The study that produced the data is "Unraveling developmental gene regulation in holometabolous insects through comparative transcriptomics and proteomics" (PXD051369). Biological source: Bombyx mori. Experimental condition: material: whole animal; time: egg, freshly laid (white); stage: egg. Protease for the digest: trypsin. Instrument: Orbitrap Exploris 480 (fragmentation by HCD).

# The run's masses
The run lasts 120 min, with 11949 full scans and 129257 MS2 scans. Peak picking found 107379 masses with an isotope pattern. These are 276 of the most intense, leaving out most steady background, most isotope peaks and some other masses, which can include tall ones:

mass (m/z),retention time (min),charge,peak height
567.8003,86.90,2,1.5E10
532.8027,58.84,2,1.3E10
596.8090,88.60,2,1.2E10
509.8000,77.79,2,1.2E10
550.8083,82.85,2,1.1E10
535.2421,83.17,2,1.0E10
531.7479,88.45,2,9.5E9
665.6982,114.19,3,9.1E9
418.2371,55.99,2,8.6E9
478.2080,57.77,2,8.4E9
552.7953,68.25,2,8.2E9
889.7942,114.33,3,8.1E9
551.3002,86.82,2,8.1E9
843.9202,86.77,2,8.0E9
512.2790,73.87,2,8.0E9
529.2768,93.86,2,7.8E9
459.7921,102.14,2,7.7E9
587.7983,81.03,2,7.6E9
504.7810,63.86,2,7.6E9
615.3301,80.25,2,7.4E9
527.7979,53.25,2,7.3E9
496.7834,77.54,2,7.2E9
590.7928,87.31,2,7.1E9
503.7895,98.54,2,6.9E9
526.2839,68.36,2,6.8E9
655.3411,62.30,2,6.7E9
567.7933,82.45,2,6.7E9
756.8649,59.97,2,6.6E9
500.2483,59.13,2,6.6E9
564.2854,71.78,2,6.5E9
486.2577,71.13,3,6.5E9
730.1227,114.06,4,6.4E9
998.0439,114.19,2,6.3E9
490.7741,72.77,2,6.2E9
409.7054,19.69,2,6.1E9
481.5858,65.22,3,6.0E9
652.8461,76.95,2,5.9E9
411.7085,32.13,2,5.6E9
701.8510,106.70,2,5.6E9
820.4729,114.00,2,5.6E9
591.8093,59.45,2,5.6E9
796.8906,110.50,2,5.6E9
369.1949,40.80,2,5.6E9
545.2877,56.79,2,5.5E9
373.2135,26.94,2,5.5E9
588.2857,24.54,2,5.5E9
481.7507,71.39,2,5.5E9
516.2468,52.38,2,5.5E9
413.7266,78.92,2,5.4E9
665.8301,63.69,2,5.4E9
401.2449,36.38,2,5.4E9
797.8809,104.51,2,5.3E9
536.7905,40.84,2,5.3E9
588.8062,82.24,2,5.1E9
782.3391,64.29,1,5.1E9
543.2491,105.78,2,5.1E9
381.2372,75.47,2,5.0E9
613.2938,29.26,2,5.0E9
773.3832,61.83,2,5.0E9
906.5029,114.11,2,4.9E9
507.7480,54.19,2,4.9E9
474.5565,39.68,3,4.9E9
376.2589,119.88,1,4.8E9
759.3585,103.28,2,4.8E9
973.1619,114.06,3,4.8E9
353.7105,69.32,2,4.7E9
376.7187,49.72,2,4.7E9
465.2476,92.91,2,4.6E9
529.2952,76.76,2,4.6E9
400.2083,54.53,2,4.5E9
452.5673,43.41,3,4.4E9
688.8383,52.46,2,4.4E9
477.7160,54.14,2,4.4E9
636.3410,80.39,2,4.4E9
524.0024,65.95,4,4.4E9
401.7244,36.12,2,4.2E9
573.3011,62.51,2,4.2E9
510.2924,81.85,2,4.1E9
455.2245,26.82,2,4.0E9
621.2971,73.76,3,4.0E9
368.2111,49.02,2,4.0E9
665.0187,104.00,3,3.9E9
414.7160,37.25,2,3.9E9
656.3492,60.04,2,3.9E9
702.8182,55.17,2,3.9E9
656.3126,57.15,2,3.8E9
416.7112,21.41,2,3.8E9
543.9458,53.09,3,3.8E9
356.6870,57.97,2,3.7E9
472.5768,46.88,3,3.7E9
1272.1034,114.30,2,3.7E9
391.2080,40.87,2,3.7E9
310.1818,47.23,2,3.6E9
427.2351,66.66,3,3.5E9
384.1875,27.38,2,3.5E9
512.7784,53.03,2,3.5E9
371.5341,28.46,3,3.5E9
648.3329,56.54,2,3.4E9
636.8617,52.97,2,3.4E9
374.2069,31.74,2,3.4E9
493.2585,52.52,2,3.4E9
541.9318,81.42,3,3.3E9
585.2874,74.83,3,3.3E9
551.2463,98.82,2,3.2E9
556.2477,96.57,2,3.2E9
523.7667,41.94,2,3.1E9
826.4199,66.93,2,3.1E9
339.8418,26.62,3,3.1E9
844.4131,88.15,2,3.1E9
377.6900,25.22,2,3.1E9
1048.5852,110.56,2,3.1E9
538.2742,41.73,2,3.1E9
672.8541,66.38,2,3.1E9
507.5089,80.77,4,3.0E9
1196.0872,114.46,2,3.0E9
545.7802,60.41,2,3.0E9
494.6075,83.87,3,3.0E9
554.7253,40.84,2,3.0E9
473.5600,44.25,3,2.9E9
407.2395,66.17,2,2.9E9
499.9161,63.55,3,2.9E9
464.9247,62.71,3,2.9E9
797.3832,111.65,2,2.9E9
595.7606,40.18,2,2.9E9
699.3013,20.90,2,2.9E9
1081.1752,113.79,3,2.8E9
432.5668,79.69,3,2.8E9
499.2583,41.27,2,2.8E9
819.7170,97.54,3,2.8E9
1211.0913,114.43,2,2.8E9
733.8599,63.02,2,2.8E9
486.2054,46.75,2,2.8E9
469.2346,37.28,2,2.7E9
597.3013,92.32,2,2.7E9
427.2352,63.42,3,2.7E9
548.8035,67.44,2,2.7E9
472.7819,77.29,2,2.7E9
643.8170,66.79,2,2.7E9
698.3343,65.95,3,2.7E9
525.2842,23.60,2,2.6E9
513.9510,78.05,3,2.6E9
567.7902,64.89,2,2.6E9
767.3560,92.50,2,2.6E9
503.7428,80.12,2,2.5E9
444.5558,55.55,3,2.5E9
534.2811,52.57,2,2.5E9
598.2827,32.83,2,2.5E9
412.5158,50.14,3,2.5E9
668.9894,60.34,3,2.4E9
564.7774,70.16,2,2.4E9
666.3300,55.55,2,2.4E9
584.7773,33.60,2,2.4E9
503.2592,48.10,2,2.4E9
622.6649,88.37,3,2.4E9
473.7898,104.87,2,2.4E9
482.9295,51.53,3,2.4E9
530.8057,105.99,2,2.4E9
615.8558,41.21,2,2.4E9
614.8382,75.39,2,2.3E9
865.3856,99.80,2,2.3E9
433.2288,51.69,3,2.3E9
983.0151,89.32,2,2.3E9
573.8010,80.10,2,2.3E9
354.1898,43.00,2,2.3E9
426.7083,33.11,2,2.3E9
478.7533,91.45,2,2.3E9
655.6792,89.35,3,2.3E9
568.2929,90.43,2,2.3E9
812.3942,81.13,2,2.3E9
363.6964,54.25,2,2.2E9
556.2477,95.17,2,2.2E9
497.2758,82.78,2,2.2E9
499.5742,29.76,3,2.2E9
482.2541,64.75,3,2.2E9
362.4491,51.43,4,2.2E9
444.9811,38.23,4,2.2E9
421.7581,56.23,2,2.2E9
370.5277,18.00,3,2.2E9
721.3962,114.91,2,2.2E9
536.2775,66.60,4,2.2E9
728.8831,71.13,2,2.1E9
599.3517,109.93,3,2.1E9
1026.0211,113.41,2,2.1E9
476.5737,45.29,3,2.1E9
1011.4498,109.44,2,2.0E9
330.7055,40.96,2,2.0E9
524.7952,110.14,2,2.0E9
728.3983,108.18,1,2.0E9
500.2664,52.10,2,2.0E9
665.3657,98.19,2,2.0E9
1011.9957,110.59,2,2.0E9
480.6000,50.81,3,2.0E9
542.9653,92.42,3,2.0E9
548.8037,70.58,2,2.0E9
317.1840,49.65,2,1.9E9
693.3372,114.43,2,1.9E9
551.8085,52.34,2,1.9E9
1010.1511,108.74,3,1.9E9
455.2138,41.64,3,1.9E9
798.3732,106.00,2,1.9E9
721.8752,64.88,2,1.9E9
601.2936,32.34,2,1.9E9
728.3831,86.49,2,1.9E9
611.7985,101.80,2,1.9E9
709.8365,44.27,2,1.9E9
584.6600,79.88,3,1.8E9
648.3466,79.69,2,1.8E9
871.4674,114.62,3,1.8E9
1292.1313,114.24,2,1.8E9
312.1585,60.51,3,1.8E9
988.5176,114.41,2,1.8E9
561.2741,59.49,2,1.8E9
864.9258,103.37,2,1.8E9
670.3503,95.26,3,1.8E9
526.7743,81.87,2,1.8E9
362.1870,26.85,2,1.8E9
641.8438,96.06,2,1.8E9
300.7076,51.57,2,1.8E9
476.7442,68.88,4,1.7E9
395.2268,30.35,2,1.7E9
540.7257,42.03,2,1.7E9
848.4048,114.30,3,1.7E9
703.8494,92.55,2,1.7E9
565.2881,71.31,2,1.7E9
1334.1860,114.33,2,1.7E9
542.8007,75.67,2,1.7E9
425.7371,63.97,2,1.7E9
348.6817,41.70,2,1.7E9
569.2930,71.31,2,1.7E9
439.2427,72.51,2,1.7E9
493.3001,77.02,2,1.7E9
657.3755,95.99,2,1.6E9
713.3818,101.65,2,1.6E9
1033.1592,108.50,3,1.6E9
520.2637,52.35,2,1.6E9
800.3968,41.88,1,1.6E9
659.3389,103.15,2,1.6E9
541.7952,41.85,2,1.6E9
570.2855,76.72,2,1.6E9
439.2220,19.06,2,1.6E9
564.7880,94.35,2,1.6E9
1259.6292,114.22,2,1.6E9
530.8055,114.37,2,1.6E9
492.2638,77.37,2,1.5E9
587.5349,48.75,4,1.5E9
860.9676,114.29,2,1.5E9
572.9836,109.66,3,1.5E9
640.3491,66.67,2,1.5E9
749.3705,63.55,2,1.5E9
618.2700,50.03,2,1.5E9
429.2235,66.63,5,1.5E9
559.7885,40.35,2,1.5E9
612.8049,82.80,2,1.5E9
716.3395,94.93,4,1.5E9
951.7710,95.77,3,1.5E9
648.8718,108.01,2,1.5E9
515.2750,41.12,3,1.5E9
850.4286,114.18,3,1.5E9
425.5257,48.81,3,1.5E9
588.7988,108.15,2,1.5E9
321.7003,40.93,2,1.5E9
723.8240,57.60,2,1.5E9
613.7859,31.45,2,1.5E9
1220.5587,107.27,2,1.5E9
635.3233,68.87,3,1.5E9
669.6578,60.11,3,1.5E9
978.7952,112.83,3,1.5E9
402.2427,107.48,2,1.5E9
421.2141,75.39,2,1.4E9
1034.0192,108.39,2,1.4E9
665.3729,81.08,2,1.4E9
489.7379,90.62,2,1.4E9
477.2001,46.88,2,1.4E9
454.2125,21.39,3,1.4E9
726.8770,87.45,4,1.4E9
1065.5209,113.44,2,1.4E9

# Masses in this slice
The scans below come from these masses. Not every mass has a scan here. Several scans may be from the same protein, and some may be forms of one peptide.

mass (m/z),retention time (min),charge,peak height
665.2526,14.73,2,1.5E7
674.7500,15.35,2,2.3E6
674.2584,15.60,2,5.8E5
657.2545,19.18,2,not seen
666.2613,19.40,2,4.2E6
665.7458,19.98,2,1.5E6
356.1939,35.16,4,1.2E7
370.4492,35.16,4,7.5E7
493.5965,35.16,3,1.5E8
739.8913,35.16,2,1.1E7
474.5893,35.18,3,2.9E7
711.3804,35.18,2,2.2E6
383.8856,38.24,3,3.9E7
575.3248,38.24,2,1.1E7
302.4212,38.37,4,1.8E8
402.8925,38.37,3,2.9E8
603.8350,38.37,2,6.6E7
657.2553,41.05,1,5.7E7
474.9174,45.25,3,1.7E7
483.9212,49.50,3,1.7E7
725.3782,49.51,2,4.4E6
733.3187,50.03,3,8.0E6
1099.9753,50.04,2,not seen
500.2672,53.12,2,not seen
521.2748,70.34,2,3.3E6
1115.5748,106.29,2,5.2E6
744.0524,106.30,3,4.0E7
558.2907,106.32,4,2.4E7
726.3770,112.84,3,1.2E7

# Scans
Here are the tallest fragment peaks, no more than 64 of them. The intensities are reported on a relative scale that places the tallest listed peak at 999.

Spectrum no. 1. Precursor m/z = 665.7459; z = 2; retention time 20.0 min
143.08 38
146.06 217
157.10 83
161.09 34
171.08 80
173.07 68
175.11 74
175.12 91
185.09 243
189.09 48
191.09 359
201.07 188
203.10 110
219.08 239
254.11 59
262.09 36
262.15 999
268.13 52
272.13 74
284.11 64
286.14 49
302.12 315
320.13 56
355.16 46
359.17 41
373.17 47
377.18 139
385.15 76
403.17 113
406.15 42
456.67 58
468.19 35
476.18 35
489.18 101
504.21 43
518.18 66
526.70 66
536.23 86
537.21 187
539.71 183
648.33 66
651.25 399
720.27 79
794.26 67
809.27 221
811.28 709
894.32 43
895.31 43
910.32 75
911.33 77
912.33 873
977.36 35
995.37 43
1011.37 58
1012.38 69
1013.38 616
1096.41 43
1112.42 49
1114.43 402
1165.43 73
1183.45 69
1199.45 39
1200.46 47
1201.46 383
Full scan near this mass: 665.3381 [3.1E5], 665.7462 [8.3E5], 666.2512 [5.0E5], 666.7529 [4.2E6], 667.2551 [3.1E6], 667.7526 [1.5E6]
Likeliest peptide: no confident match

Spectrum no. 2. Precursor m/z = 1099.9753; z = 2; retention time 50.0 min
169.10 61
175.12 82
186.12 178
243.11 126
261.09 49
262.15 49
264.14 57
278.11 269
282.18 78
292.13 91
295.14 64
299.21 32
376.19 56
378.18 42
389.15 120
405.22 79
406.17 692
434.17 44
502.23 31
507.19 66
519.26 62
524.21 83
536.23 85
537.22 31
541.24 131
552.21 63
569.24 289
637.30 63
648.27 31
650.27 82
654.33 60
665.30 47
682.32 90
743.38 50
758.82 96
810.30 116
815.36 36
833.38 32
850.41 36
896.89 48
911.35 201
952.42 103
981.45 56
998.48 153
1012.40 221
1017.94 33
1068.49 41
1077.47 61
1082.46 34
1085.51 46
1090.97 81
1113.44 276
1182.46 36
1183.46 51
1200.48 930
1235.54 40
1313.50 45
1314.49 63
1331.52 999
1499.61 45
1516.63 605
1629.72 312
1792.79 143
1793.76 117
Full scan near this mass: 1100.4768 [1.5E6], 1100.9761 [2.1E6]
Likeliest peptide: YNQYLK(+58.01)MSTTTC(+57.02)NC(+57.02)NSR
Conf.: leaning
Source protein: Low molecular mass lipoprotein PBMHPC-23 (P09338), if the peptide is right
Peak identities:
  175.12 y1
  243.11 int. NQ
  261.09 b2-NH3
  262.15 y2
  264.14 int. QY-CO
  278.11 b2
  292.13 int. QY
  376.19 y3
  378.18 a3
  389.15 b3-NH3
  405.22 int. QYL
  406.17 b3
  536.23 y4
  541.24 a4
  552.21 b4-NH3
  569.24 b4
  650.27 y5
  654.33 a5
  665.30 b5-NH3
  682.32 b5
  810.30 y6
  850.41 b6-H2O
  911.35 y7
  952.42 y15-H2O²⁺
  981.45 b7-H2O
  1012.40 y8
  1068.49 b8-H2O
  1090.97 parent-H2O²⁺
  1113.44 y9
  1182.46 y10-H2O
  1183.46 y10-NH3
  1200.48 y10
  1313.50 y11-H2O
  1314.49 y11-NH3
  1331.52 y11
  1499.61 y12-H2O
  1793.76 y14

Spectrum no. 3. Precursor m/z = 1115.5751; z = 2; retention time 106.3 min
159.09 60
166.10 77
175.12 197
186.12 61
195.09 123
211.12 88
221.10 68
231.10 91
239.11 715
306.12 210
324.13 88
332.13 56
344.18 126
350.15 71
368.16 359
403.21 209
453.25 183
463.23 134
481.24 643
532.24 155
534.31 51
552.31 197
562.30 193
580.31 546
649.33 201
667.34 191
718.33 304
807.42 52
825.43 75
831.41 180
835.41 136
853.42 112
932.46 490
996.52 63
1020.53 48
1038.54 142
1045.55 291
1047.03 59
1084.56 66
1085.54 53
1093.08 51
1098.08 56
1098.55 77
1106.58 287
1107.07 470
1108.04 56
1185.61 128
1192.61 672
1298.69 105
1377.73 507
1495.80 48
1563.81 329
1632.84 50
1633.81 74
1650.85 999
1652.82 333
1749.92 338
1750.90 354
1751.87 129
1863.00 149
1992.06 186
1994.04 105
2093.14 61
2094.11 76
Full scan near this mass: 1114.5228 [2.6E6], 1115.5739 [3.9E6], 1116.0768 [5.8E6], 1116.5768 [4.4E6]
Likeliest peptide: HTELVSWK(+57.02)FITLWENNR
Conf.: fairly confident
Source protein: Low molecular mass lipoprotein PBMHPC-23 (P09338)
Peak identities:
  159.09 imm W
  175.12 y1
  211.12 a2
  221.10 b2-H2O
  231.10 int. TE
  239.11 b2
  344.18 int. TEL
  350.15 b3-H2O
  368.16 b3
  403.21 y3
  453.25 a4
  463.23 b4-H2O
  481.24 b4
  552.31 a5
  562.30 b5-H2O
  580.31 b5
  649.33 b6-H2O
  667.34 b6
  718.33 y5
  825.43 a7
  831.41 y6
  835.41 b7-H2O
  853.42 b7
  932.46 y7
  996.52 y15²⁺
  1020.53 b8-H2O
  1038.54 b8
  1045.55 y8
  1106.58 parent-H2O²⁺
  1107.07 parent-NH3²⁺
  1185.61 b9
  1192.61 y9
  1298.69 b10
  1377.73 y10
  1495.80 b12-NH3
  1563.81 y11
  1632.84 y12-H2O
  1633.81 y12-NH3
  1650.85 y12
  1749.92 y13
  1863.00 y14

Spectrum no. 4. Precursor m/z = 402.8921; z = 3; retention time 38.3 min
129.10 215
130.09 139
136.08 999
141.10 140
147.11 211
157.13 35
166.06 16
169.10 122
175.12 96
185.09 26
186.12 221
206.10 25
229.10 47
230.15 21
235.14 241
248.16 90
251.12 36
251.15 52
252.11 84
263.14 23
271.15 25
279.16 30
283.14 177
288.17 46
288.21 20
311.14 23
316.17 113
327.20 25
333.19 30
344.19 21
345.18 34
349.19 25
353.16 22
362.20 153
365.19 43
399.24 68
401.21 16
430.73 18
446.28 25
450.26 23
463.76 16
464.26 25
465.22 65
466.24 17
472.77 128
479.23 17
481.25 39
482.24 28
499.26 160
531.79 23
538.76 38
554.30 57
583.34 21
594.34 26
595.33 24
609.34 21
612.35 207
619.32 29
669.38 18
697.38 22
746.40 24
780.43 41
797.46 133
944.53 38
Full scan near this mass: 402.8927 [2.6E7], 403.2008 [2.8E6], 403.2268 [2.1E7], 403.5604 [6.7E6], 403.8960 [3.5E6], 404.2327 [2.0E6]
Likeliest peptide: VYFK(+57.02)IHNTK
Conf.: fairly confident
Source protein: Low molecular mass lipoprotein PBMHPC-23 (P09338) (or a close relative)
Peak identities:
  129.10 y1-H2O
  130.09 y1-NH3
  136.08 imm Y
  147.11 y1
  230.15 y2-H2O
  235.14 a2
  248.16 y2
  251.15 int. IH
  252.11 int. HN
  263.14 b2
  283.14 int. YF-CO
  311.14 int. YF
  333.19 int. FK(+57.02)
  344.19 y3-H2O
  345.18 y3-NH3
  353.16 int. HNT
  362.20 y3
  365.19 int. IHN
  399.24 y6²⁺
  446.28 int. FK(+57.02)I
  463.76 y7-H2O²⁺
  464.26 y7-NH3²⁺
  466.24 int. IHNT
  472.77 y7²⁺
  481.25 y4-H2O
  482.24 y4-NH3
  499.26 y4
  554.30 y8²⁺
  583.34 int. FK(+57.02)IH
  594.34 y5-H2O
  595.33 b4
  609.34 int. YFK(+57.02)I
  612.35 y5
  797.46 y6
  944.53 y7

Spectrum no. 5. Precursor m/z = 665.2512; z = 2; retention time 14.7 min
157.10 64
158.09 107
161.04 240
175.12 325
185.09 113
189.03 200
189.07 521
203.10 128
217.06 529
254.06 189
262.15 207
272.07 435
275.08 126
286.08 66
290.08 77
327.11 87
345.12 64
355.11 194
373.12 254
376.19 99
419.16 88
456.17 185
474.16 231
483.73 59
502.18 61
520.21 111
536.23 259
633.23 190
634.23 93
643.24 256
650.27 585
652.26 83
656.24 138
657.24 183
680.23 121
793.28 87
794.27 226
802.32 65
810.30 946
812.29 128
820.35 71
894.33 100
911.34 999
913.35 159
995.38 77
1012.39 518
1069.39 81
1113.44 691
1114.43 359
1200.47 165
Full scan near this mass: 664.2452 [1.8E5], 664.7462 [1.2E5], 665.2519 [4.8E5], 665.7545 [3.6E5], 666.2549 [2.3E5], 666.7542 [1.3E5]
Likeliest peptide: M(+15.99)S(-18.01)TTTC(+57.02)NC(+57.02)NSR
Conf.: fairly confident
Source protein: Low molecular mass lipoprotein PBMHPC-23 (P09338)
Peak identities:
  158.09 y1-NH3
  175.12 y1
  185.09 int. TT-H2O
  189.07 a2
  203.10 int. TT
  217.06 b2
  262.15 y2
  275.08 int. C(+57.02)N
  376.19 y3
  419.16 b4
  520.21 b5
  536.23 y4
  633.23 y5-NH3
  650.27 y5
  656.24 parent-H2O²⁺
  680.23 b6
  793.28 y6-NH3
  794.27 b7
  810.30 y6
  894.33 y7-NH3
  911.34 y7
  1012.39 y8
  1113.44 y9

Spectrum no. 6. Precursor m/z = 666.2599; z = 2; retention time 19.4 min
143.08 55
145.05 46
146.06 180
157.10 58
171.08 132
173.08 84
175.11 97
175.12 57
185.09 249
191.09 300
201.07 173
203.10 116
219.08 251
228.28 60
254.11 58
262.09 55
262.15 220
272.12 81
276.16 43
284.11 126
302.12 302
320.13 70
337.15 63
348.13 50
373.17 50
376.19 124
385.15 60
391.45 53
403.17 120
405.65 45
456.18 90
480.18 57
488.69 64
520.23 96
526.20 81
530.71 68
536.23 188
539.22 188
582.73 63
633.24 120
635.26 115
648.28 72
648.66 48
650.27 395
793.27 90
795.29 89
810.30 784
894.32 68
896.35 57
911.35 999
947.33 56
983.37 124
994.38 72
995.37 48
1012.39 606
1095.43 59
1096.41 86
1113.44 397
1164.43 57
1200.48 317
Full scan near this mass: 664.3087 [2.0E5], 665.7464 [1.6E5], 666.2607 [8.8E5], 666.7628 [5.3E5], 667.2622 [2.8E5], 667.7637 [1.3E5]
Compared with scan 5, the neutral mass is about 2.02 Da heavier. Shared peaks include scan 5's y2, y3, y4, y5, y6, y7, y8 and y9. Shifted by that mass: that scan's b2 to 219.08.
Likeliest peptide: MSTTTC(+57.02)NC(+57.02)NSR
Conf.: confident
Source protein: Low molecular mass lipoprotein PBMHPC-23 (P09338)
Peak identities:
  175.11 int. TT-CO
  185.09 int. TT-H2O
  191.09 a2
  201.07 b2-H2O
  203.10 int. TT
  219.08 b2
  262.09 int. TC(+57.02)
  262.15 y2
  302.12 b3-H2O
  320.13 b3
  376.19 y3
  403.17 b4-H2O
  405.65 y6²⁺
  456.18 y7²⁺
  536.23 y4
  633.24 y5-NH3
  650.27 y5
  793.27 y6-NH3
  810.30 y6
  894.32 y7-NH3
  911.35 y7
  994.38 y8-H2O
  995.37 y8-NH3
  1012.39 y8
  1095.43 y9-H2O
  1096.41 y9-NH3
  1113.44 y9
  1200.48 y10

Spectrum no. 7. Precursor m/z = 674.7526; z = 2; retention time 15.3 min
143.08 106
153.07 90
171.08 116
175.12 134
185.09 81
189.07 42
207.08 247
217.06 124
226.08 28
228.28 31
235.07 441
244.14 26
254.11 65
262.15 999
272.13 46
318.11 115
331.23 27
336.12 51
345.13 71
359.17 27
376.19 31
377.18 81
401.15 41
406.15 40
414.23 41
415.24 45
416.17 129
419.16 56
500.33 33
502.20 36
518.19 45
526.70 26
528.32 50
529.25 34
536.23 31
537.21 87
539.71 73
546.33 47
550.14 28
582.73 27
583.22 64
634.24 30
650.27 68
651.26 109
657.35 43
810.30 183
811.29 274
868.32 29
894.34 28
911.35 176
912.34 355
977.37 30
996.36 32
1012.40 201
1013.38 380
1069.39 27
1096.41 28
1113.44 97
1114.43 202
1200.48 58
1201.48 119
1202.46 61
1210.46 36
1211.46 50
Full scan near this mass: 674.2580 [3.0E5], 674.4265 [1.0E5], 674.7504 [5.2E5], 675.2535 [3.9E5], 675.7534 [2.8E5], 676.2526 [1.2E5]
Likeliest peptide: M(+15.99)STTTC(+57.02)NC(+57.02)N(+0.98)SR
Conf.: confident
Source protein: Low molecular mass lipoprotein PBMHPC-23 (P09338)
Peak identities:
  171.08 b2-CH4SO
  175.12 y1
  207.08 a2
  217.06 b2-H2O
  235.07 b2
  244.14 y2-H2O
  262.15 y2
  272.13 b3-CH4SO
  318.11 b3-H2O
  336.12 b3
  359.17 y3-H2O
  377.18 y3
  406.15 y6²⁺
  419.16 b4-H2O
  537.21 y4
  634.24 y5-NH3
  651.26 y5
  811.29 y6
  894.34 y7-H2O
  912.34 y7
  996.36 y8-NH3
  1013.38 y8
  1096.41 y9-H2O
  1114.43 y9
  1201.48 y10

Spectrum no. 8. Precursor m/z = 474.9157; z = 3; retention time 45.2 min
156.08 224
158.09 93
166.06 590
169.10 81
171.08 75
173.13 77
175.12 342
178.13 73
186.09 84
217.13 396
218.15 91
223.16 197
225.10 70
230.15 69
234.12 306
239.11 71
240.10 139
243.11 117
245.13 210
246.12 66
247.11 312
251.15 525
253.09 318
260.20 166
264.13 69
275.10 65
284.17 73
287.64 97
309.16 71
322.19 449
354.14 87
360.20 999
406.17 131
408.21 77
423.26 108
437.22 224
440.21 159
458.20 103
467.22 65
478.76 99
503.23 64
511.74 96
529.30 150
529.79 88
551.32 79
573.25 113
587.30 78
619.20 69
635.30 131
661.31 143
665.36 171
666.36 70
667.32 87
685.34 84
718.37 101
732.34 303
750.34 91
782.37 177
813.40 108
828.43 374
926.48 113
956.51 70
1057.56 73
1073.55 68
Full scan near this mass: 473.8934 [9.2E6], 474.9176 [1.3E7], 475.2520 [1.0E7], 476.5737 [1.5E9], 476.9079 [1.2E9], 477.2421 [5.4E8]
Likeliest peptide: IHN(+0.98)TKYNQYLK
Conf.: confident
Source protein: Low molecular mass lipoprotein PBMHPC-23 (P09338) (or a close relative)
Peak identities:
  223.16 a2
  251.15 b2
  260.20 y2
  423.26 y3
  467.22 b4
  478.76 y7²⁺
  529.30 y8²⁺
  551.32 y4
  665.36 y5
  828.43 y6
  956.51 y7
  1057.56 y8

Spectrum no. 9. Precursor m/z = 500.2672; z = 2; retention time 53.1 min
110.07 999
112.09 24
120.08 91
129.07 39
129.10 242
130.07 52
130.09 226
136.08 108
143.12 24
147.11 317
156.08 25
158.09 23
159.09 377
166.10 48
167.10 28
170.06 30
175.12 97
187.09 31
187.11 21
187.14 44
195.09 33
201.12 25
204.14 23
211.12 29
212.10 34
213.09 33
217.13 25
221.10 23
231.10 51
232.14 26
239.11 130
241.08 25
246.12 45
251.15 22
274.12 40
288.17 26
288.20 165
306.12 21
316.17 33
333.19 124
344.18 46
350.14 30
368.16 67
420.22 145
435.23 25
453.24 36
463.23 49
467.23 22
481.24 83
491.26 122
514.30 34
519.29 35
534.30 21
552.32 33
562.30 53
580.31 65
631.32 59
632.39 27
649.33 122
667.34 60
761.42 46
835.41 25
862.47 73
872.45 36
Against scan 3, this peptide measures about 1230.62 Da lighter. Shared peaks include that scan's b2, b3, b4, b5 and b6. Shifted by that mass: scan 3's y10 to 147.11 (y1 here), y11 to 333.19 (y2 here), y12 to 420.22 (y3 here), y13 to 519.29 (y4 here).
Likeliest peptide: HTELVSWK
Conf.: confident
Source protein: Low molecular mass lipoprotein PBMHPC-23 (P09338)
Peak identities:
  110.07 imm H
  129.10 y1-H2O
  130.09 y1-NH3
  147.11 y1
  159.09 imm W
  187.11 int. VS
  211.12 a2
  213.09 int. TE-H2O
  221.10 b2-H2O
  231.10 int. TE
  239.11 b2
  246.12 int. SW-CO
  274.12 int. SW
  316.17 y2-NH3
  333.19 y2
  344.18 int. TEL
  350.14 b3-H2O
  368.16 b3
  420.22 y3
  453.24 a4
  463.23 b4-H2O
  481.24 b4
  491.26 parent-H2O²⁺
  519.29 y4
  552.32 a5
  562.30 b5-H2O
  580.31 b5
  649.33 b6-H2O
  667.34 b6
  761.42 y6
  835.41 b7-H2O
  862.47 y7

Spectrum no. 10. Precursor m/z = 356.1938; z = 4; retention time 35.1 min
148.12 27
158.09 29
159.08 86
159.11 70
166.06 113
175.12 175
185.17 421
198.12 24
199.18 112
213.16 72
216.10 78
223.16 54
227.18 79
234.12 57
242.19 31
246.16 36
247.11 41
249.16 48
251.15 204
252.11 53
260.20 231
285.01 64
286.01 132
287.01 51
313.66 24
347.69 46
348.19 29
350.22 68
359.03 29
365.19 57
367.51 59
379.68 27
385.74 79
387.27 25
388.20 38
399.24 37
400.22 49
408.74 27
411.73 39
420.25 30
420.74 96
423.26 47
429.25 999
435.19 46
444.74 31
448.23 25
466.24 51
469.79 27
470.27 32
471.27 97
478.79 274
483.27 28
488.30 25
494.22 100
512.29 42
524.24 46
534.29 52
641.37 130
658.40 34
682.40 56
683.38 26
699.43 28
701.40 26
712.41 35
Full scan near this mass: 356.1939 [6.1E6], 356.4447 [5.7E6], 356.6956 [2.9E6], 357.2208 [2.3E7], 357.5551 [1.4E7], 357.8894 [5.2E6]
Compared with scan 8, this peptide measures about 0.98 Da lighter. Recurring here: scan 8's b2, y2 and y3. Shifted by that mass: scan 8's b4 to 466.24.
Likeliest peptide: IHNTKYNQYLK
Conf.: fairly confident
Source protein: Low molecular mass lipoprotein PBMHPC-23 (P09338) (or a close relative)
Peak identities:
  223.16 a2
  242.19 y2-H2O
  251.15 b2
  260.20 y2
  365.19 b3
  388.20 b9³⁺
  423.26 y3
  448.23 b4-H2O
  466.24 b4
  534.29 y4-NH3

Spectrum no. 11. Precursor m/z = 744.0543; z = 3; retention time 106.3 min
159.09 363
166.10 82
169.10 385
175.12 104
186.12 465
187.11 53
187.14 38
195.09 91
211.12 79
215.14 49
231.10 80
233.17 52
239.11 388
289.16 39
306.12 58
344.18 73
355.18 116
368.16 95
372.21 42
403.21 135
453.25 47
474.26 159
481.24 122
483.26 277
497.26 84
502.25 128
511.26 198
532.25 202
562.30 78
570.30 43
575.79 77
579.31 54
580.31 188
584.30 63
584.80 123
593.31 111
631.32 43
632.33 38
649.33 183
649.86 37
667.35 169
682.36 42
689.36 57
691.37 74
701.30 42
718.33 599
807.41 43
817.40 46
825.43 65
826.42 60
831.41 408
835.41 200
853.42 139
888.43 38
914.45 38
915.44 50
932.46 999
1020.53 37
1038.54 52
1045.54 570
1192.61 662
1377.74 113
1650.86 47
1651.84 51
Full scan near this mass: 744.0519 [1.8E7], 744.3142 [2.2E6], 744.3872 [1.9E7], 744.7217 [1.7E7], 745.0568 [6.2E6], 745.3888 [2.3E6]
The same neutral mass as scan 3, at another charge and at about the same time. Shared peaks include scan 3's y1, y3, y5, y6, y7, y8, y9 and y10.
Likeliest peptide: HTELVSWK(+57.02)FITLWENNR
Conf.: fairly confident
Source protein: Low molecular mass lipoprotein PBMHPC-23 (P09338)
Peak identities:
  159.09 imm W
  169.10 int. VS-H2O
  175.12 y1
  187.11 int. VS
  187.14 int. IT-CO
  211.12 a2
  215.14 int. IT
  231.10 int. TE
  239.11 b2
  289.16 y2
  344.18 int. TEL
  368.16 b3
  372.21 int. WK(+57.02)
  403.21 y3
  453.25 a4
  481.24 b4
  511.26 b8-NH3²⁺
  532.25 y4
  562.30 b5-H2O
  580.31 b5
  584.30 b9-H2O²⁺
  584.80 b9-NH3²⁺
  593.31 b9²⁺
  649.33 b6-H2O
  667.35 b6
  689.36 y10²⁺
  691.37 b11-H2O²⁺
  701.30 y5-NH3
  718.33 y5
  817.40 y12-NH3²⁺
  831.41 y6
  835.41 b7-H2O
  853.42 b7
  914.45 y7-H2O
  915.44 y7-NH3
  932.46 y7
  1020.53 b8-H2O
  1038.54 b8
  1045.54 y8
  1192.61 y9
  1377.74 y10

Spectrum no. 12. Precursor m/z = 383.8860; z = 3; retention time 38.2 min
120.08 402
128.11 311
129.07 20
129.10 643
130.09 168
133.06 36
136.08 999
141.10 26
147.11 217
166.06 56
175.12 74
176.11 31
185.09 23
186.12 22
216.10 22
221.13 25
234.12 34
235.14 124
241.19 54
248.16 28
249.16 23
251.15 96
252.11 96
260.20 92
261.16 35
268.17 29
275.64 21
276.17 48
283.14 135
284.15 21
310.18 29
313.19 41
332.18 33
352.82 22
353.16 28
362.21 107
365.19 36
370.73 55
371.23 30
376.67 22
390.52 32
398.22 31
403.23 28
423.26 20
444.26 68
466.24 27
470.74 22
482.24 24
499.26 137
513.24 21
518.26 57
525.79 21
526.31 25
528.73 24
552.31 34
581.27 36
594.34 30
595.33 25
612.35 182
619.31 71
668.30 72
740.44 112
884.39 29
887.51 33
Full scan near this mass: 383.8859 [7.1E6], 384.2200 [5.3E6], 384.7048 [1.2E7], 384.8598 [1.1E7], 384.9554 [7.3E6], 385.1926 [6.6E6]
Against scan 4, this peptide measures about 57.02 Da lighter. Shared peaks include scan 4's y1, y2, y3, y4 and y5. Shifted by that mass, divided by the ion's charge: scan 4's y6 to 740.44, y6²⁺ to 370.73, y7 to 887.51, y7²⁺ to 444.26, y8²⁺ to 525.79.
Likeliest peptide: VYFKIHNTK
Conf.: confident
Source protein: Low molecular mass lipoprotein PBMHPC-23 (P09338) (or a close relative)
Peak identities:
  120.08 imm F
  129.10 y1-H2O
  130.09 y1-NH3
  136.08 imm Y
  147.11 y1
  216.10 int. NT
  235.14 a2
  248.16 y2
  251.15 int. IH
  252.11 int. HN
  276.17 int. FK
  353.16 int. HNT
  362.21 y3
  365.19 int. IHN
  370.73 y6²⁺
  444.26 y7²⁺
  466.24 int. IHNT
  482.24 y4-NH3
  499.26 y4
  525.79 y8²⁺
  594.34 y5-H2O
  612.35 y5
  740.44 y6
  887.51 y7

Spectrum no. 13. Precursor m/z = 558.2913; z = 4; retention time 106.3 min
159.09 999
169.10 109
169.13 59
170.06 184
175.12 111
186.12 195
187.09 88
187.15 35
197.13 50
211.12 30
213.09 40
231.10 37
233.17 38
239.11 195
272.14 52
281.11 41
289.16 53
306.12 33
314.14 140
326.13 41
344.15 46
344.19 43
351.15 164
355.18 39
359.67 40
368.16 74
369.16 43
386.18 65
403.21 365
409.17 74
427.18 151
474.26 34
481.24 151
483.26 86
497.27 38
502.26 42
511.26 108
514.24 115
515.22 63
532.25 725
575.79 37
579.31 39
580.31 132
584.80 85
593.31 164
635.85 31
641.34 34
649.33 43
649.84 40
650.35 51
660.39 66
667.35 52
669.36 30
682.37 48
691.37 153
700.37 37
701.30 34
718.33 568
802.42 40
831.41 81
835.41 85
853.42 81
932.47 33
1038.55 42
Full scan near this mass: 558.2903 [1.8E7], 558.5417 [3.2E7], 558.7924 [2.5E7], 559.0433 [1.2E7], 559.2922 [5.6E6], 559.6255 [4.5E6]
Same neutral mass as scan 3, at another charge and at about the same time. Shared peaks include scan 3's b6, b7, b8, y1, y3, y5, y6 and y7.
Likeliest peptide: HTELVSWK(+57.02)FITLWENNR
Conf.: leaning
Source protein: Low molecular mass lipoprotein PBMHPC-23 (P09338), if the peptide is right
Peak identities:
  159.09 imm W
  175.12 y1
  211.12 a2
  213.09 int. TE-H2O
  231.10 int. TE
  239.11 b2
  272.14 y2-NH3
  289.16 y2
  351.15 y5-NH3²⁺
  359.67 y5²⁺
  368.16 b3
  386.18 y3-NH3
  403.21 y3
  481.24 b4
  511.26 b8-NH3²⁺
  514.24 y4-H2O
  515.22 y4-NH3
  532.25 y4
  580.31 b5
  584.80 b9-NH3²⁺
  593.31 b9²⁺
  641.34 b10-NH3²⁺
  649.33 b6-H2O
  649.84 b10²⁺
  650.35 b10²⁺+i
  667.35 b6
  691.37 b11-H2O²⁺
  700.37 b11²⁺
  701.30 y5-NH3
  718.33 y5
  831.41 y6
  835.41 b7-H2O
  853.42 b7
  932.47 y7
  1038.55 b8

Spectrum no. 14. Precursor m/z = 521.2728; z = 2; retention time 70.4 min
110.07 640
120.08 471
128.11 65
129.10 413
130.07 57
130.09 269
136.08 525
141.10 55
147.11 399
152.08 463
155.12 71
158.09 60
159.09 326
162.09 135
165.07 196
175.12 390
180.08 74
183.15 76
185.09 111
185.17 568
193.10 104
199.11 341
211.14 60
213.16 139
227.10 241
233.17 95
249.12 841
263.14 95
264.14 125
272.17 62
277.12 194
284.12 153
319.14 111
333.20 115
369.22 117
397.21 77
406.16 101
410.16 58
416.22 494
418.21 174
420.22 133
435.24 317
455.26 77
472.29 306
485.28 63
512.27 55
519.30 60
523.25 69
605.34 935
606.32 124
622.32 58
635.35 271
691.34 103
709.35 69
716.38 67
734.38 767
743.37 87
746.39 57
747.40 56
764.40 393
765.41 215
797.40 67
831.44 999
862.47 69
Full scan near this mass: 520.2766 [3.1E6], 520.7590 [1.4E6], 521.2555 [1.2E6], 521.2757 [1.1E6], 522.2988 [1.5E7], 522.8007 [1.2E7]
Relative to scan 9, the neutral mass is about 42.01 Da heavier. The peaks in common include that scan's y1, y2, y3, y4 and y7. Moved by the same mass: that scan's b3 to 410.16, b4 to 523.25, b5 to 622.32, b6 to 709.35.
Likeliest peptide: (+42.01)-HTELVSWK
Conf.: leaning
Source protein: Low molecular mass lipoprotein PBMHPC-23 (P09338), if the peptide is right
Peak identities:
  110.07 imm H
  129.10 y1-H2O
  130.09 y1-NH3
  147.11 y1
  152.08 a1
  159.09 imm W
  180.08 b1
  333.20 y2
  410.16 b3
  420.22 y3
  512.27 parent-H2O²⁺
  519.30 y4
  523.25 b4
  622.32 b5
  691.34 b6-H2O
  709.35 b6
  862.47 y7

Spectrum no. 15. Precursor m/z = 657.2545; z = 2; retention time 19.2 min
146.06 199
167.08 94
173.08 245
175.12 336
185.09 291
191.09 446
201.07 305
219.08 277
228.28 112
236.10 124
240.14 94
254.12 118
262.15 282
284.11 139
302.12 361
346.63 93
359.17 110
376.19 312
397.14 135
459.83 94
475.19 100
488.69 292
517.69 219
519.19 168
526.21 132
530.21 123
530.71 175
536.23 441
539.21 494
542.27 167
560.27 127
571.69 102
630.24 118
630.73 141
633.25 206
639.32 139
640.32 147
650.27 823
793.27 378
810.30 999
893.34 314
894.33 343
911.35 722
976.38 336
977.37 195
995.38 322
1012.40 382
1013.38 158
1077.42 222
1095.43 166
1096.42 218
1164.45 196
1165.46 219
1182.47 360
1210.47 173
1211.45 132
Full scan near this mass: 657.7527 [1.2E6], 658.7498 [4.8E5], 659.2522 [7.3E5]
Against scan 5, the neutral mass is about 15.99 Da lighter. Shared peaks include scan 5's y1, y2, y3, y4, y5, y6, y7 and y8.
Likeliest peptide: MST(-18.01)TTC(+57.02)NC(+57.02)NSR
Conf.: fairly confident
Source protein: Low molecular mass lipoprotein PBMHPC-23 (P09338)
Peak identities:
  167.08 int. T(-18.01)T-H2O
  175.12 y1
  185.09 int. T(-18.01)T
  191.09 a2
  201.07 b2-H2O
  219.08 b2
  262.15 y2
  284.11 b3-H2O
  302.12 b3
  359.17 y3-NH3
  376.19 y3
  397.14 y6-NH3²⁺
  519.19 y4-NH3
  536.23 y4
  539.21 y9-H2O²⁺
  650.27 y5
  793.27 y6-NH3
  810.30 y6
  893.34 y7-H2O
  894.33 y7-NH3
  911.35 y7
  1012.40 y8
  1077.42 y9-H2O
  1095.43 y9
  1164.45 y10-H2O
  1165.46 y10-H2O+i
  1182.47 y10

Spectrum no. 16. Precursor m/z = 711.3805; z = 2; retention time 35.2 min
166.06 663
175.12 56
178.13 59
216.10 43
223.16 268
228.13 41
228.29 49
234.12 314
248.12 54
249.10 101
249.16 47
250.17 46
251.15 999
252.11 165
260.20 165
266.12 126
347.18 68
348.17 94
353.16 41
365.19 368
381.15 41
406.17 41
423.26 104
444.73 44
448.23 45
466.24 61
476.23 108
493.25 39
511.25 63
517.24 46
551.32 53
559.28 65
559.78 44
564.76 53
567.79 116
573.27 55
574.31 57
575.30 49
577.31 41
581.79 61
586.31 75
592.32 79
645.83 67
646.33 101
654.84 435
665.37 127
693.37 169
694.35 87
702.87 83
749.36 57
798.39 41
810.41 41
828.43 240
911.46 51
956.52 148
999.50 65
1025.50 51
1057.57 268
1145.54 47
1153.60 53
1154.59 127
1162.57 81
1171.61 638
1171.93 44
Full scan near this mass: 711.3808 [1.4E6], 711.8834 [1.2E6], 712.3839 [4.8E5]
Same neutral mass as scan 10, in a different charge state and at about the same time. Recurring here: that scan's b2, b3, b4, y2 and y3.
Likeliest peptide: IHNTKYNQYLK
Conf.: confident
Source protein: Low molecular mass lipoprotein PBMHPC-23 (P09338) (or a close relative)
Peak identities:
  216.10 int. NT
  223.16 a2
  251.15 b2
  252.11 int. HN
  260.20 y2
  347.18 b3-H2O
  348.17 b3-NH3
  353.16 int. HNT
  365.19 b3
  406.17 int. YNQ
  423.26 y3
  448.23 b4-H2O
  466.24 b4
  551.32 y4
  573.27 b9-NH3²⁺
  577.31 b5-NH3
  581.79 b9²⁺
  586.31 y9²⁺
  645.83 y10-H2O²⁺
  646.33 y10-NH3²⁺
  654.84 y10²⁺
  665.37 y5
  702.87 parent-NH3²⁺
  828.43 y6
  956.52 y7
  999.50 b8
  1057.57 y8
  1145.54 b9-NH3
  1153.60 y9-H2O
  1154.59 y9-NH3
  1162.57 b9
  1171.61 y9

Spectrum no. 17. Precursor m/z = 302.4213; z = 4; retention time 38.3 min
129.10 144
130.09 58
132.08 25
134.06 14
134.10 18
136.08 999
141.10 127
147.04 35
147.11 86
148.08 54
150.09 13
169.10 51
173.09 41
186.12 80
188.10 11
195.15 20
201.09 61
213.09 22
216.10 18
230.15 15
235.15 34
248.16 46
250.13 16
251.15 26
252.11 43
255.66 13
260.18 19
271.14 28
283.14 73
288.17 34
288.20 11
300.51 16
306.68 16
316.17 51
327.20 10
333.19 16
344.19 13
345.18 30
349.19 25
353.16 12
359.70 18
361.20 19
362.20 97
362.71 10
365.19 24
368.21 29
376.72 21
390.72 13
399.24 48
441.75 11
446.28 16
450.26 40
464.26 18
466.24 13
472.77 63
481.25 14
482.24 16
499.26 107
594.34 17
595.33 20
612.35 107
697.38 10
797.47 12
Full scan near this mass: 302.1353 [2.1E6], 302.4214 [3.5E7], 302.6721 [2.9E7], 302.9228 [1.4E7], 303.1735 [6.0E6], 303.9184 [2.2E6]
The same neutral mass as scan 4, in a different charge state and at about the same time. The peaks in common include that scan's y1, y2, y3, y4, y5, y6, y6²⁺ and y7²⁺.
Likeliest peptide: VYFK(+57.02)IHNTK
Conf.: fairly confident
Source protein: Low molecular mass lipoprotein PBMHPC-23 (P09338) (or a close relative)
Peak identities:
  129.10 y1-H2O
  130.09 y1-NH3
  136.08 imm Y
  147.11 y1
  173.09 y3-NH3²⁺
  188.10 int. NT-CO
  216.10 int. NT
  230.15 y2-H2O
  235.15 a2
  248.16 y2
  250.13 y4²⁺
  251.15 int. IH
  252.11 int. HN
  306.68 y5²⁺
  333.19 int. FK(+57.02)
  344.19 y3-H2O
  345.18 y3-NH3
  353.16 int. HNT
  362.20 y3
  365.19 int. IHN
  390.72 y6-NH3²⁺
  399.24 y6²⁺
  446.28 int. FK(+57.02)I
  464.26 y7-NH3²⁺
  466.24 int. IHNT
  472.77 y7²⁺
  481.25 y4-H2O
  482.24 y4-NH3
  499.26 y4
  594.34 y5-H2O
  595.33 b4
  612.35 y5
  797.47 y6

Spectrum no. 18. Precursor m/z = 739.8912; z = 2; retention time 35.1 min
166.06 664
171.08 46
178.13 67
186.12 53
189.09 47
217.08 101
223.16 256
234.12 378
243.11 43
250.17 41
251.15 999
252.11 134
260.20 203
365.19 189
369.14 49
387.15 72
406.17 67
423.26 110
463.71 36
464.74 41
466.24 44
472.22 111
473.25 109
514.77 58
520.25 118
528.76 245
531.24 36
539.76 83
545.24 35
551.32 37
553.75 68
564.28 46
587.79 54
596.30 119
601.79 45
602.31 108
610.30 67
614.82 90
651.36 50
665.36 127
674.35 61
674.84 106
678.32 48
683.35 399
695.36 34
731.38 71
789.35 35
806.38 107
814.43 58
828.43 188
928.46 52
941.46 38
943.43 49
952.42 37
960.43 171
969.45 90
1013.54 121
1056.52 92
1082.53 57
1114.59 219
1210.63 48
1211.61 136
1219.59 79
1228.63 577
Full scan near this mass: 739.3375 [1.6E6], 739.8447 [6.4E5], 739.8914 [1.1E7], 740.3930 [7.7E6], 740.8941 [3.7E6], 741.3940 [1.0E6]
Relative to scan 16, this peptide measures about 57.02 Da heavier. Recurring here: that scan's b2, b3, b4, y2, y3, y4, y5 and y6. Shifted by that mass, divided by the ion's charge: that scan's b8 to 1056.52, b9 to 1219.59, b9²⁺ to 610.30, y7 to 1013.54, y8 to 1114.59.
Likeliest peptide: IHNTK(+57.02)YNQYLK
Conf.: fairly confident
Source protein: Low molecular mass lipoprotein PBMHPC-23 (P09338) (or a close relative)
Peak identities:
  223.16 a2
  243.11 int. NQ
  251.15 b2
  252.11 int. HN
  260.20 y2
  365.19 b3
  406.17 int. YNQ
  423.26 y3
  464.74 b7²⁺
  466.24 b4
  520.25 b8-NH3²⁺
  528.76 b8²⁺
  551.32 y4
  564.28 int. NTK(+57.02)Y
  601.79 b9-NH3²⁺
  610.30 b9²⁺
  614.82 y9²⁺
  651.36 b5
  665.36 y5
  674.35 y10-H2O²⁺
  674.84 y10-NH3²⁺
  683.35 y10²⁺
  731.38 parent-NH3²⁺
  814.43 b6
  828.43 y6
  928.46 b7
  1013.54 y7
  1056.52 b8
  1114.59 y8
  1210.63 y9-H2O
  1211.61 y9-NH3
  1219.59 b9
  1228.63 y9

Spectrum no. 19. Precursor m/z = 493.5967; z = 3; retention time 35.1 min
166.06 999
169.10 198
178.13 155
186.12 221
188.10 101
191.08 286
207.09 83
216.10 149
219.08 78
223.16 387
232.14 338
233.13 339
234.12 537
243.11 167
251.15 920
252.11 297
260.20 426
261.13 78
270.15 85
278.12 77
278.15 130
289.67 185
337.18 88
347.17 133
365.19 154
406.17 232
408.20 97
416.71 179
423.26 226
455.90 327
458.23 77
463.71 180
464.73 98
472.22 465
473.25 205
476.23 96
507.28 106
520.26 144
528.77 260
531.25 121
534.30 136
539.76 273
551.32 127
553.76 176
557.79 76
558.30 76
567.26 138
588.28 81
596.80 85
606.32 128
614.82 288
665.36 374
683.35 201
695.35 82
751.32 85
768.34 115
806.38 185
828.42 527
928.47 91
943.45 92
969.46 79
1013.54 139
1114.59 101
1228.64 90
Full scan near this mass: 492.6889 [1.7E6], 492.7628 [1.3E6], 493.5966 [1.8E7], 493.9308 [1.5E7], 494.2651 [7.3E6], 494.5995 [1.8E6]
Same neutral mass as scan 18, at another charge and at about the same time. Shared peaks include that scan's y4, y5, y6, y7, y8, y9, y9²⁺ and y10²⁺.
Likeliest peptide: IHNTK(+57.02)YNQYLK
Conf.: fairly confident
Source protein: Low molecular mass lipoprotein PBMHPC-23 (P09338) (or a close relative)
Peak identities:
  223.16 a2
  251.15 b2
  260.20 y2
  365.19 b3
  406.17 int. YNQ
  423.26 y3
  455.90 y10³⁺
  464.73 b7²⁺
  507.28 y7²⁺
  520.26 b8-NH3²⁺
  528.77 b8²⁺
  534.30 y4-NH3
  551.32 y4
  557.79 y8²⁺
  558.30 y8²⁺+i
  606.32 y9-NH3²⁺
  614.82 y9²⁺
  665.36 y5
  683.35 y10²⁺
  828.42 y6
  928.47 b7
  1013.54 y7
  1114.59 y8
  1228.64 y9

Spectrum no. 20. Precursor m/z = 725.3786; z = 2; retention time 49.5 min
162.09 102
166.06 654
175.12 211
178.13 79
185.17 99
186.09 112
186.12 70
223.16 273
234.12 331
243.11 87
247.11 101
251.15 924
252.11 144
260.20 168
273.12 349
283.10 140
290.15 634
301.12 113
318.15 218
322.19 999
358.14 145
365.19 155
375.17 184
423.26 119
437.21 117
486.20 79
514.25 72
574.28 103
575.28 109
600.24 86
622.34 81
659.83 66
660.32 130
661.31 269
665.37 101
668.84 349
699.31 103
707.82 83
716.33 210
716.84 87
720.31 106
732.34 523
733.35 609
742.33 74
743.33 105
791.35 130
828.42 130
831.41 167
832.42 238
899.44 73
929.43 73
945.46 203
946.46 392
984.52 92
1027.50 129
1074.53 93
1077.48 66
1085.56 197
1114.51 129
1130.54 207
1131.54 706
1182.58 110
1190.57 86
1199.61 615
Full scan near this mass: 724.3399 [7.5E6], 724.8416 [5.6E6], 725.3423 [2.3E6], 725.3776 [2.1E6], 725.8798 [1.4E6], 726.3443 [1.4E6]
Compared with scan 16, the neutral mass is about 28.00 Da heavier. The peaks in common include scan 16's b2, b3, y2, y3, y5 and y6. Shifted by that mass: scan 16's b8 to 1027.50, b9 to 1190.57, y7 to 984.52, y8 to 1085.56, y9 to 1199.61.
Likeliest peptide: IHNTK(+27.99)YNQYLK
Conf.: fairly confident
Source protein: Low molecular mass lipoprotein PBMHPC-23 (P09338) (or a close relative)
Peak identities:
  223.16 a2
  251.15 b2
  260.20 y2
  365.19 b3
  423.26 y3
  514.25 b8²⁺
  622.34 b5
  659.83 y10-H2O²⁺
  660.32 y10-NH3²⁺
  665.37 y5
  668.84 y10²⁺
  828.42 y6
  899.44 b7
  984.52 y7
  1027.50 b8
  1085.56 y8
  1182.58 y9-NH3
  1190.57 b9
  1199.61 y9

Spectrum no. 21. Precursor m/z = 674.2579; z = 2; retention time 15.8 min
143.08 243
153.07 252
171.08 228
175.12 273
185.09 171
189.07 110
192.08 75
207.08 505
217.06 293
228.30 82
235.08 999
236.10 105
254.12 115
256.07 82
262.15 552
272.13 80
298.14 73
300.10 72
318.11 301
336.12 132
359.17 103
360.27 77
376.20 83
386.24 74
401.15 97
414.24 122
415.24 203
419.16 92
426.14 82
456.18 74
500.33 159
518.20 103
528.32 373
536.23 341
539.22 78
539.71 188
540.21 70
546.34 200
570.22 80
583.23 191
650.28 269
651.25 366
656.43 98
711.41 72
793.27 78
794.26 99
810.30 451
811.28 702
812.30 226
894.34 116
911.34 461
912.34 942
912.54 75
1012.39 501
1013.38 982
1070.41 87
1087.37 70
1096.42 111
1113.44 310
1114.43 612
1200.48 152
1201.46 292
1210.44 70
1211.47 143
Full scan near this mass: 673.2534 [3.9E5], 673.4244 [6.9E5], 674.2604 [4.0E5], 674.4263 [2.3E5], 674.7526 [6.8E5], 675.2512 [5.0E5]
Relative to scan 7, this peptide measures about 0.99 Da lighter. Recurring here: scan 7's b2, b3, y1 and y2. Moved by the same mass: that scan's y3 to 376.20, y4 to 536.23, y5 to 650.28, y6 to 810.30, y7 to 911.34.
Likeliest peptide: M(+15.99)STTTC(+57.02)NC(+57.02)NSR
Conf.: confident
Source protein: Low molecular mass lipoprotein PBMHPC-23 (P09338)
Peak identities:
  171.08 b2-CH4SO
  175.12 y1
  207.08 a2
  217.06 b2-H2O
  235.08 b2
  262.15 y2
  272.13 b3-CH4SO
  318.11 b3-H2O
  336.12 b3
  359.17 y3-NH3
  376.20 y3
  419.16 b4-H2O
  456.18 y7²⁺
  536.23 y4
  650.28 y5
  793.27 y6-NH3
  810.30 y6
  812.30 b7
  911.34 y7
  1012.39 y8
  1096.42 y9-NH3
  1113.44 y9
  1200.48 y10

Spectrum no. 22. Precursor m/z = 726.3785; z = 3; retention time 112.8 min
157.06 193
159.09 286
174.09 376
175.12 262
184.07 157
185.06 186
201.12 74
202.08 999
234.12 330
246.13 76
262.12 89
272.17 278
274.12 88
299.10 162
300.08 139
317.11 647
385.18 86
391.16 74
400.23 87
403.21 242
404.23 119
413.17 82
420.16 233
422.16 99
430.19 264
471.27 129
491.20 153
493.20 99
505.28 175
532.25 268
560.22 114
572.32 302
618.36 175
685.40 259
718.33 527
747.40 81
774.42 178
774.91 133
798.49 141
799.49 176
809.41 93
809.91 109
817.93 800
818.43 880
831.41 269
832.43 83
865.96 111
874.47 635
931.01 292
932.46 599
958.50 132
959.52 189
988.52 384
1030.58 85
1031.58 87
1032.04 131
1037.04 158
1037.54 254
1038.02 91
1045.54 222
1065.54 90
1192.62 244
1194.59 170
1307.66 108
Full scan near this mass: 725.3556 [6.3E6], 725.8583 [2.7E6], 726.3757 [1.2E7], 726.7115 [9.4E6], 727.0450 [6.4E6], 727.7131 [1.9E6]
Relative to scan 3, the neutral mass is about 53.02 Da lighter. Recurring here: that scan's y1, y3, y5, y6, y7, y8 and y9.
Likeliest peptide: HTELVSW(+3.99)KFITLWENNR
Conf.: leaning
Source protein: Low molecular mass lipoprotein PBMHPC-23 (P09338), if the peptide is right
Peak identities:
  159.09 imm W
  175.12 y1
  403.21 y3
  532.25 y4
  718.33 y5
  831.41 y6
  932.46 y7
  1045.54 y8
  1192.62 y9

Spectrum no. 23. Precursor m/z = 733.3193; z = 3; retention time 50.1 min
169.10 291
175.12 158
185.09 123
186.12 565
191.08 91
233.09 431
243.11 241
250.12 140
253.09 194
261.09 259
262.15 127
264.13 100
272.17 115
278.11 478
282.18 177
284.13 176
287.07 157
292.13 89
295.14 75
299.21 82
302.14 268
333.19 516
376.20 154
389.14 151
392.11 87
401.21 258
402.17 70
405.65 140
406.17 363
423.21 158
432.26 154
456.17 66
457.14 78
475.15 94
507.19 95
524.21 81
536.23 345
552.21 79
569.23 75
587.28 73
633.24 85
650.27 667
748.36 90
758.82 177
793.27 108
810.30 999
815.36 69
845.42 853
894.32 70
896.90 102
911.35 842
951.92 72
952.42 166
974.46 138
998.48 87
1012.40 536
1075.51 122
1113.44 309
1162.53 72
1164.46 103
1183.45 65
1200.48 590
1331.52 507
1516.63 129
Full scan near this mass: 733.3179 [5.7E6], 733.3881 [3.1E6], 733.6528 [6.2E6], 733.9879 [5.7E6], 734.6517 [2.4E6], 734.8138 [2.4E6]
Against scan 6, the neutral mass is about 866.43 Da heavier. Recurring here: that scan's y5, y6, y6²⁺, y7, y7²⁺, y8, y9 and y10.
Likeliest peptide: YNQYLK(+57.02)MSTTTC(+57.02)NC(+57.02)NSR
Conf.: fairly confident
Source protein: Low molecular mass lipoprotein PBMHPC-23 (P09338)
Peak identities:
  175.12 y1
  243.11 int. NQ
  250.12 a2
  261.09 b2-NH3
  262.15 y2
  264.13 int. QY-CO
  278.11 b2
  292.13 int. QY
  299.21 int. LK(+57.02)
  376.20 y3
  389.14 b3-NH3
  405.65 y6²⁺
  406.17 b3
  456.17 y7²⁺
  536.23 y4
  552.21 b4-NH3
  569.23 b4
  633.24 y5-NH3
  650.27 y5
  758.82 y12²⁺
  793.27 y6-NH3
  810.30 y6
  815.36 y13²⁺
  894.32 y7-NH3
  896.90 y14²⁺
  911.35 y7
  951.92 y15-H2O²⁺
  952.42 y15-NH3²⁺
  998.48 b7
  1012.40 y8
  1113.44 y9
  1183.45 y10-NH3
  1200.48 y10
  1331.52 y11
  1516.63 y12

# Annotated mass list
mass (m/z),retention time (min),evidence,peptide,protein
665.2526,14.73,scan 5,M(+15.99)S(-18.01)TTTC(+57.02)NC(+57.02)NSR,Low molecular mass lipoprotein PBMHPC-23 (P09338)
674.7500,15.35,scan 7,M(+15.99)STTTC(+57.02)NC(+57.02)N(+0.98)SR,Low molecular mass lipoprotein PBMHPC-23 (P09338)
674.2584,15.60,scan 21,M(+15.99)STTTC(+57.02)NC(+57.02)NSR,Low molecular mass lipoprotein PBMHPC-23 (P09338)
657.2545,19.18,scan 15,MST(-18.01)TTC(+57.02)NC(+57.02)NSR,Low molecular mass lipoprotein PBMHPC-23 (P09338)
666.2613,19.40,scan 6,MSTTTC(+57.02)NC(+57.02)NSR,Low molecular mass lipoprotein PBMHPC-23 (P09338)
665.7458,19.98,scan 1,no label,-
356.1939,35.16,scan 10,IHNTKYNQYLK,Low molecular mass lipoprotein PBMHPC-23 (P09338) (or a close relative)
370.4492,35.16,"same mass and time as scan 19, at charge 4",IHNTK(+57.02)YNQYLK,Low molecular mass lipoprotein PBMHPC-23 (P09338) (or a close relative)
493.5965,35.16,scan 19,IHNTK(+57.02)YNQYLK,Low molecular mass lipoprotein PBMHPC-23 (P09338) (or a close relative)
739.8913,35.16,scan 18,IHNTK(+57.02)YNQYLK,Low molecular mass lipoprotein PBMHPC-23 (P09338) (or a close relative)
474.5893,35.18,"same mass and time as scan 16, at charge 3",IHNTKYNQYLK,Low molecular mass lipoprotein PBMHPC-23 (P09338) (or a close relative)
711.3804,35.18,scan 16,IHNTKYNQYLK,Low molecular mass lipoprotein PBMHPC-23 (P09338) (or a close relative)
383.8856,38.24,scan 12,VYFKIHNTK,Low molecular mass lipoprotein PBMHPC-23 (P09338) (or a close relative)
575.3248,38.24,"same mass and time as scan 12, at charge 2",VYFKIHNTK,Low molecular mass lipoprotein PBMHPC-23 (P09338) (or a close relative)
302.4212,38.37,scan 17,VYFK(+57.02)IHNTK,Low molecular mass lipoprotein PBMHPC-23 (P09338) (or a close relative)
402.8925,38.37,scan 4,VYFK(+57.02)IHNTK,Low molecular mass lipoprotein PBMHPC-23 (P09338) (or a close relative)
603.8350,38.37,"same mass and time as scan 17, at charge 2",VYFK(+57.02)IHNTK,Low molecular mass lipoprotein PBMHPC-23 (P09338) (or a close relative)
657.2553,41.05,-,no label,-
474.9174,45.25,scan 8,IHN(+0.98)TKYNQYLK,Low molecular mass lipoprotein PBMHPC-23 (P09338) (or a close relative)
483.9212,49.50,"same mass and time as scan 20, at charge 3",IHNTK(+27.99)YNQYLK,Low molecular mass lipoprotein PBMHPC-23 (P09338) (or a close relative)
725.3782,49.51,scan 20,IHNTK(+27.99)YNQYLK,Low molecular mass lipoprotein PBMHPC-23 (P09338) (or a close relative)
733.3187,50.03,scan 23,YNQYLK(+57.02)MSTTTC(+57.02)NC(+57.02)NSR,Low molecular mass lipoprotein PBMHPC-23 (P09338)
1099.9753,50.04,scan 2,YNQYLK(+58.01)MSTTTC(+57.02)NC(+57.02)NSR (uncertain),"Low molecular mass lipoprotein PBMHPC-23 (P09338), if the peptide is right"
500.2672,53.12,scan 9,HTELVSWK,Low molecular mass lipoprotein PBMHPC-23 (P09338)
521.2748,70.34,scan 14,(+42.01)-HTELVSWK (uncertain),"Low molecular mass lipoprotein PBMHPC-23 (P09338), if the peptide is right"
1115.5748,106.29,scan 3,HTELVSWK(+57.02)FITLWENNR,Low molecular mass lipoprotein PBMHPC-23 (P09338)
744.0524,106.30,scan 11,HTELVSWK(+57.02)FITLWENNR,Low molecular mass lipoprotein PBMHPC-23 (P09338)
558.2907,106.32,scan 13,HTELVSWK(+57.02)FITLWENNR (uncertain),"Low molecular mass lipoprotein PBMHPC-23 (P09338), if the peptide is right"
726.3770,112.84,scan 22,HTELVSW(+3.99)KFITLWENNR (uncertain),"Low molecular mass lipoprotein PBMHPC-23 (P09338), if the peptide is right"

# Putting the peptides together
- Scans 3, 4, 5, 6, 7, 8, 9, 10, 11, 12, 15, 16, 17, 18, 19, 20, 21 and 23: 6 peptides of Low molecular mass lipoprotein PBMHPC-23 (P09338). These scans cover residues 146-188 of its 264 residues. 2 of the peptides could also come from a close relative. Scans 2, 13, 14 and 22 may belong here too.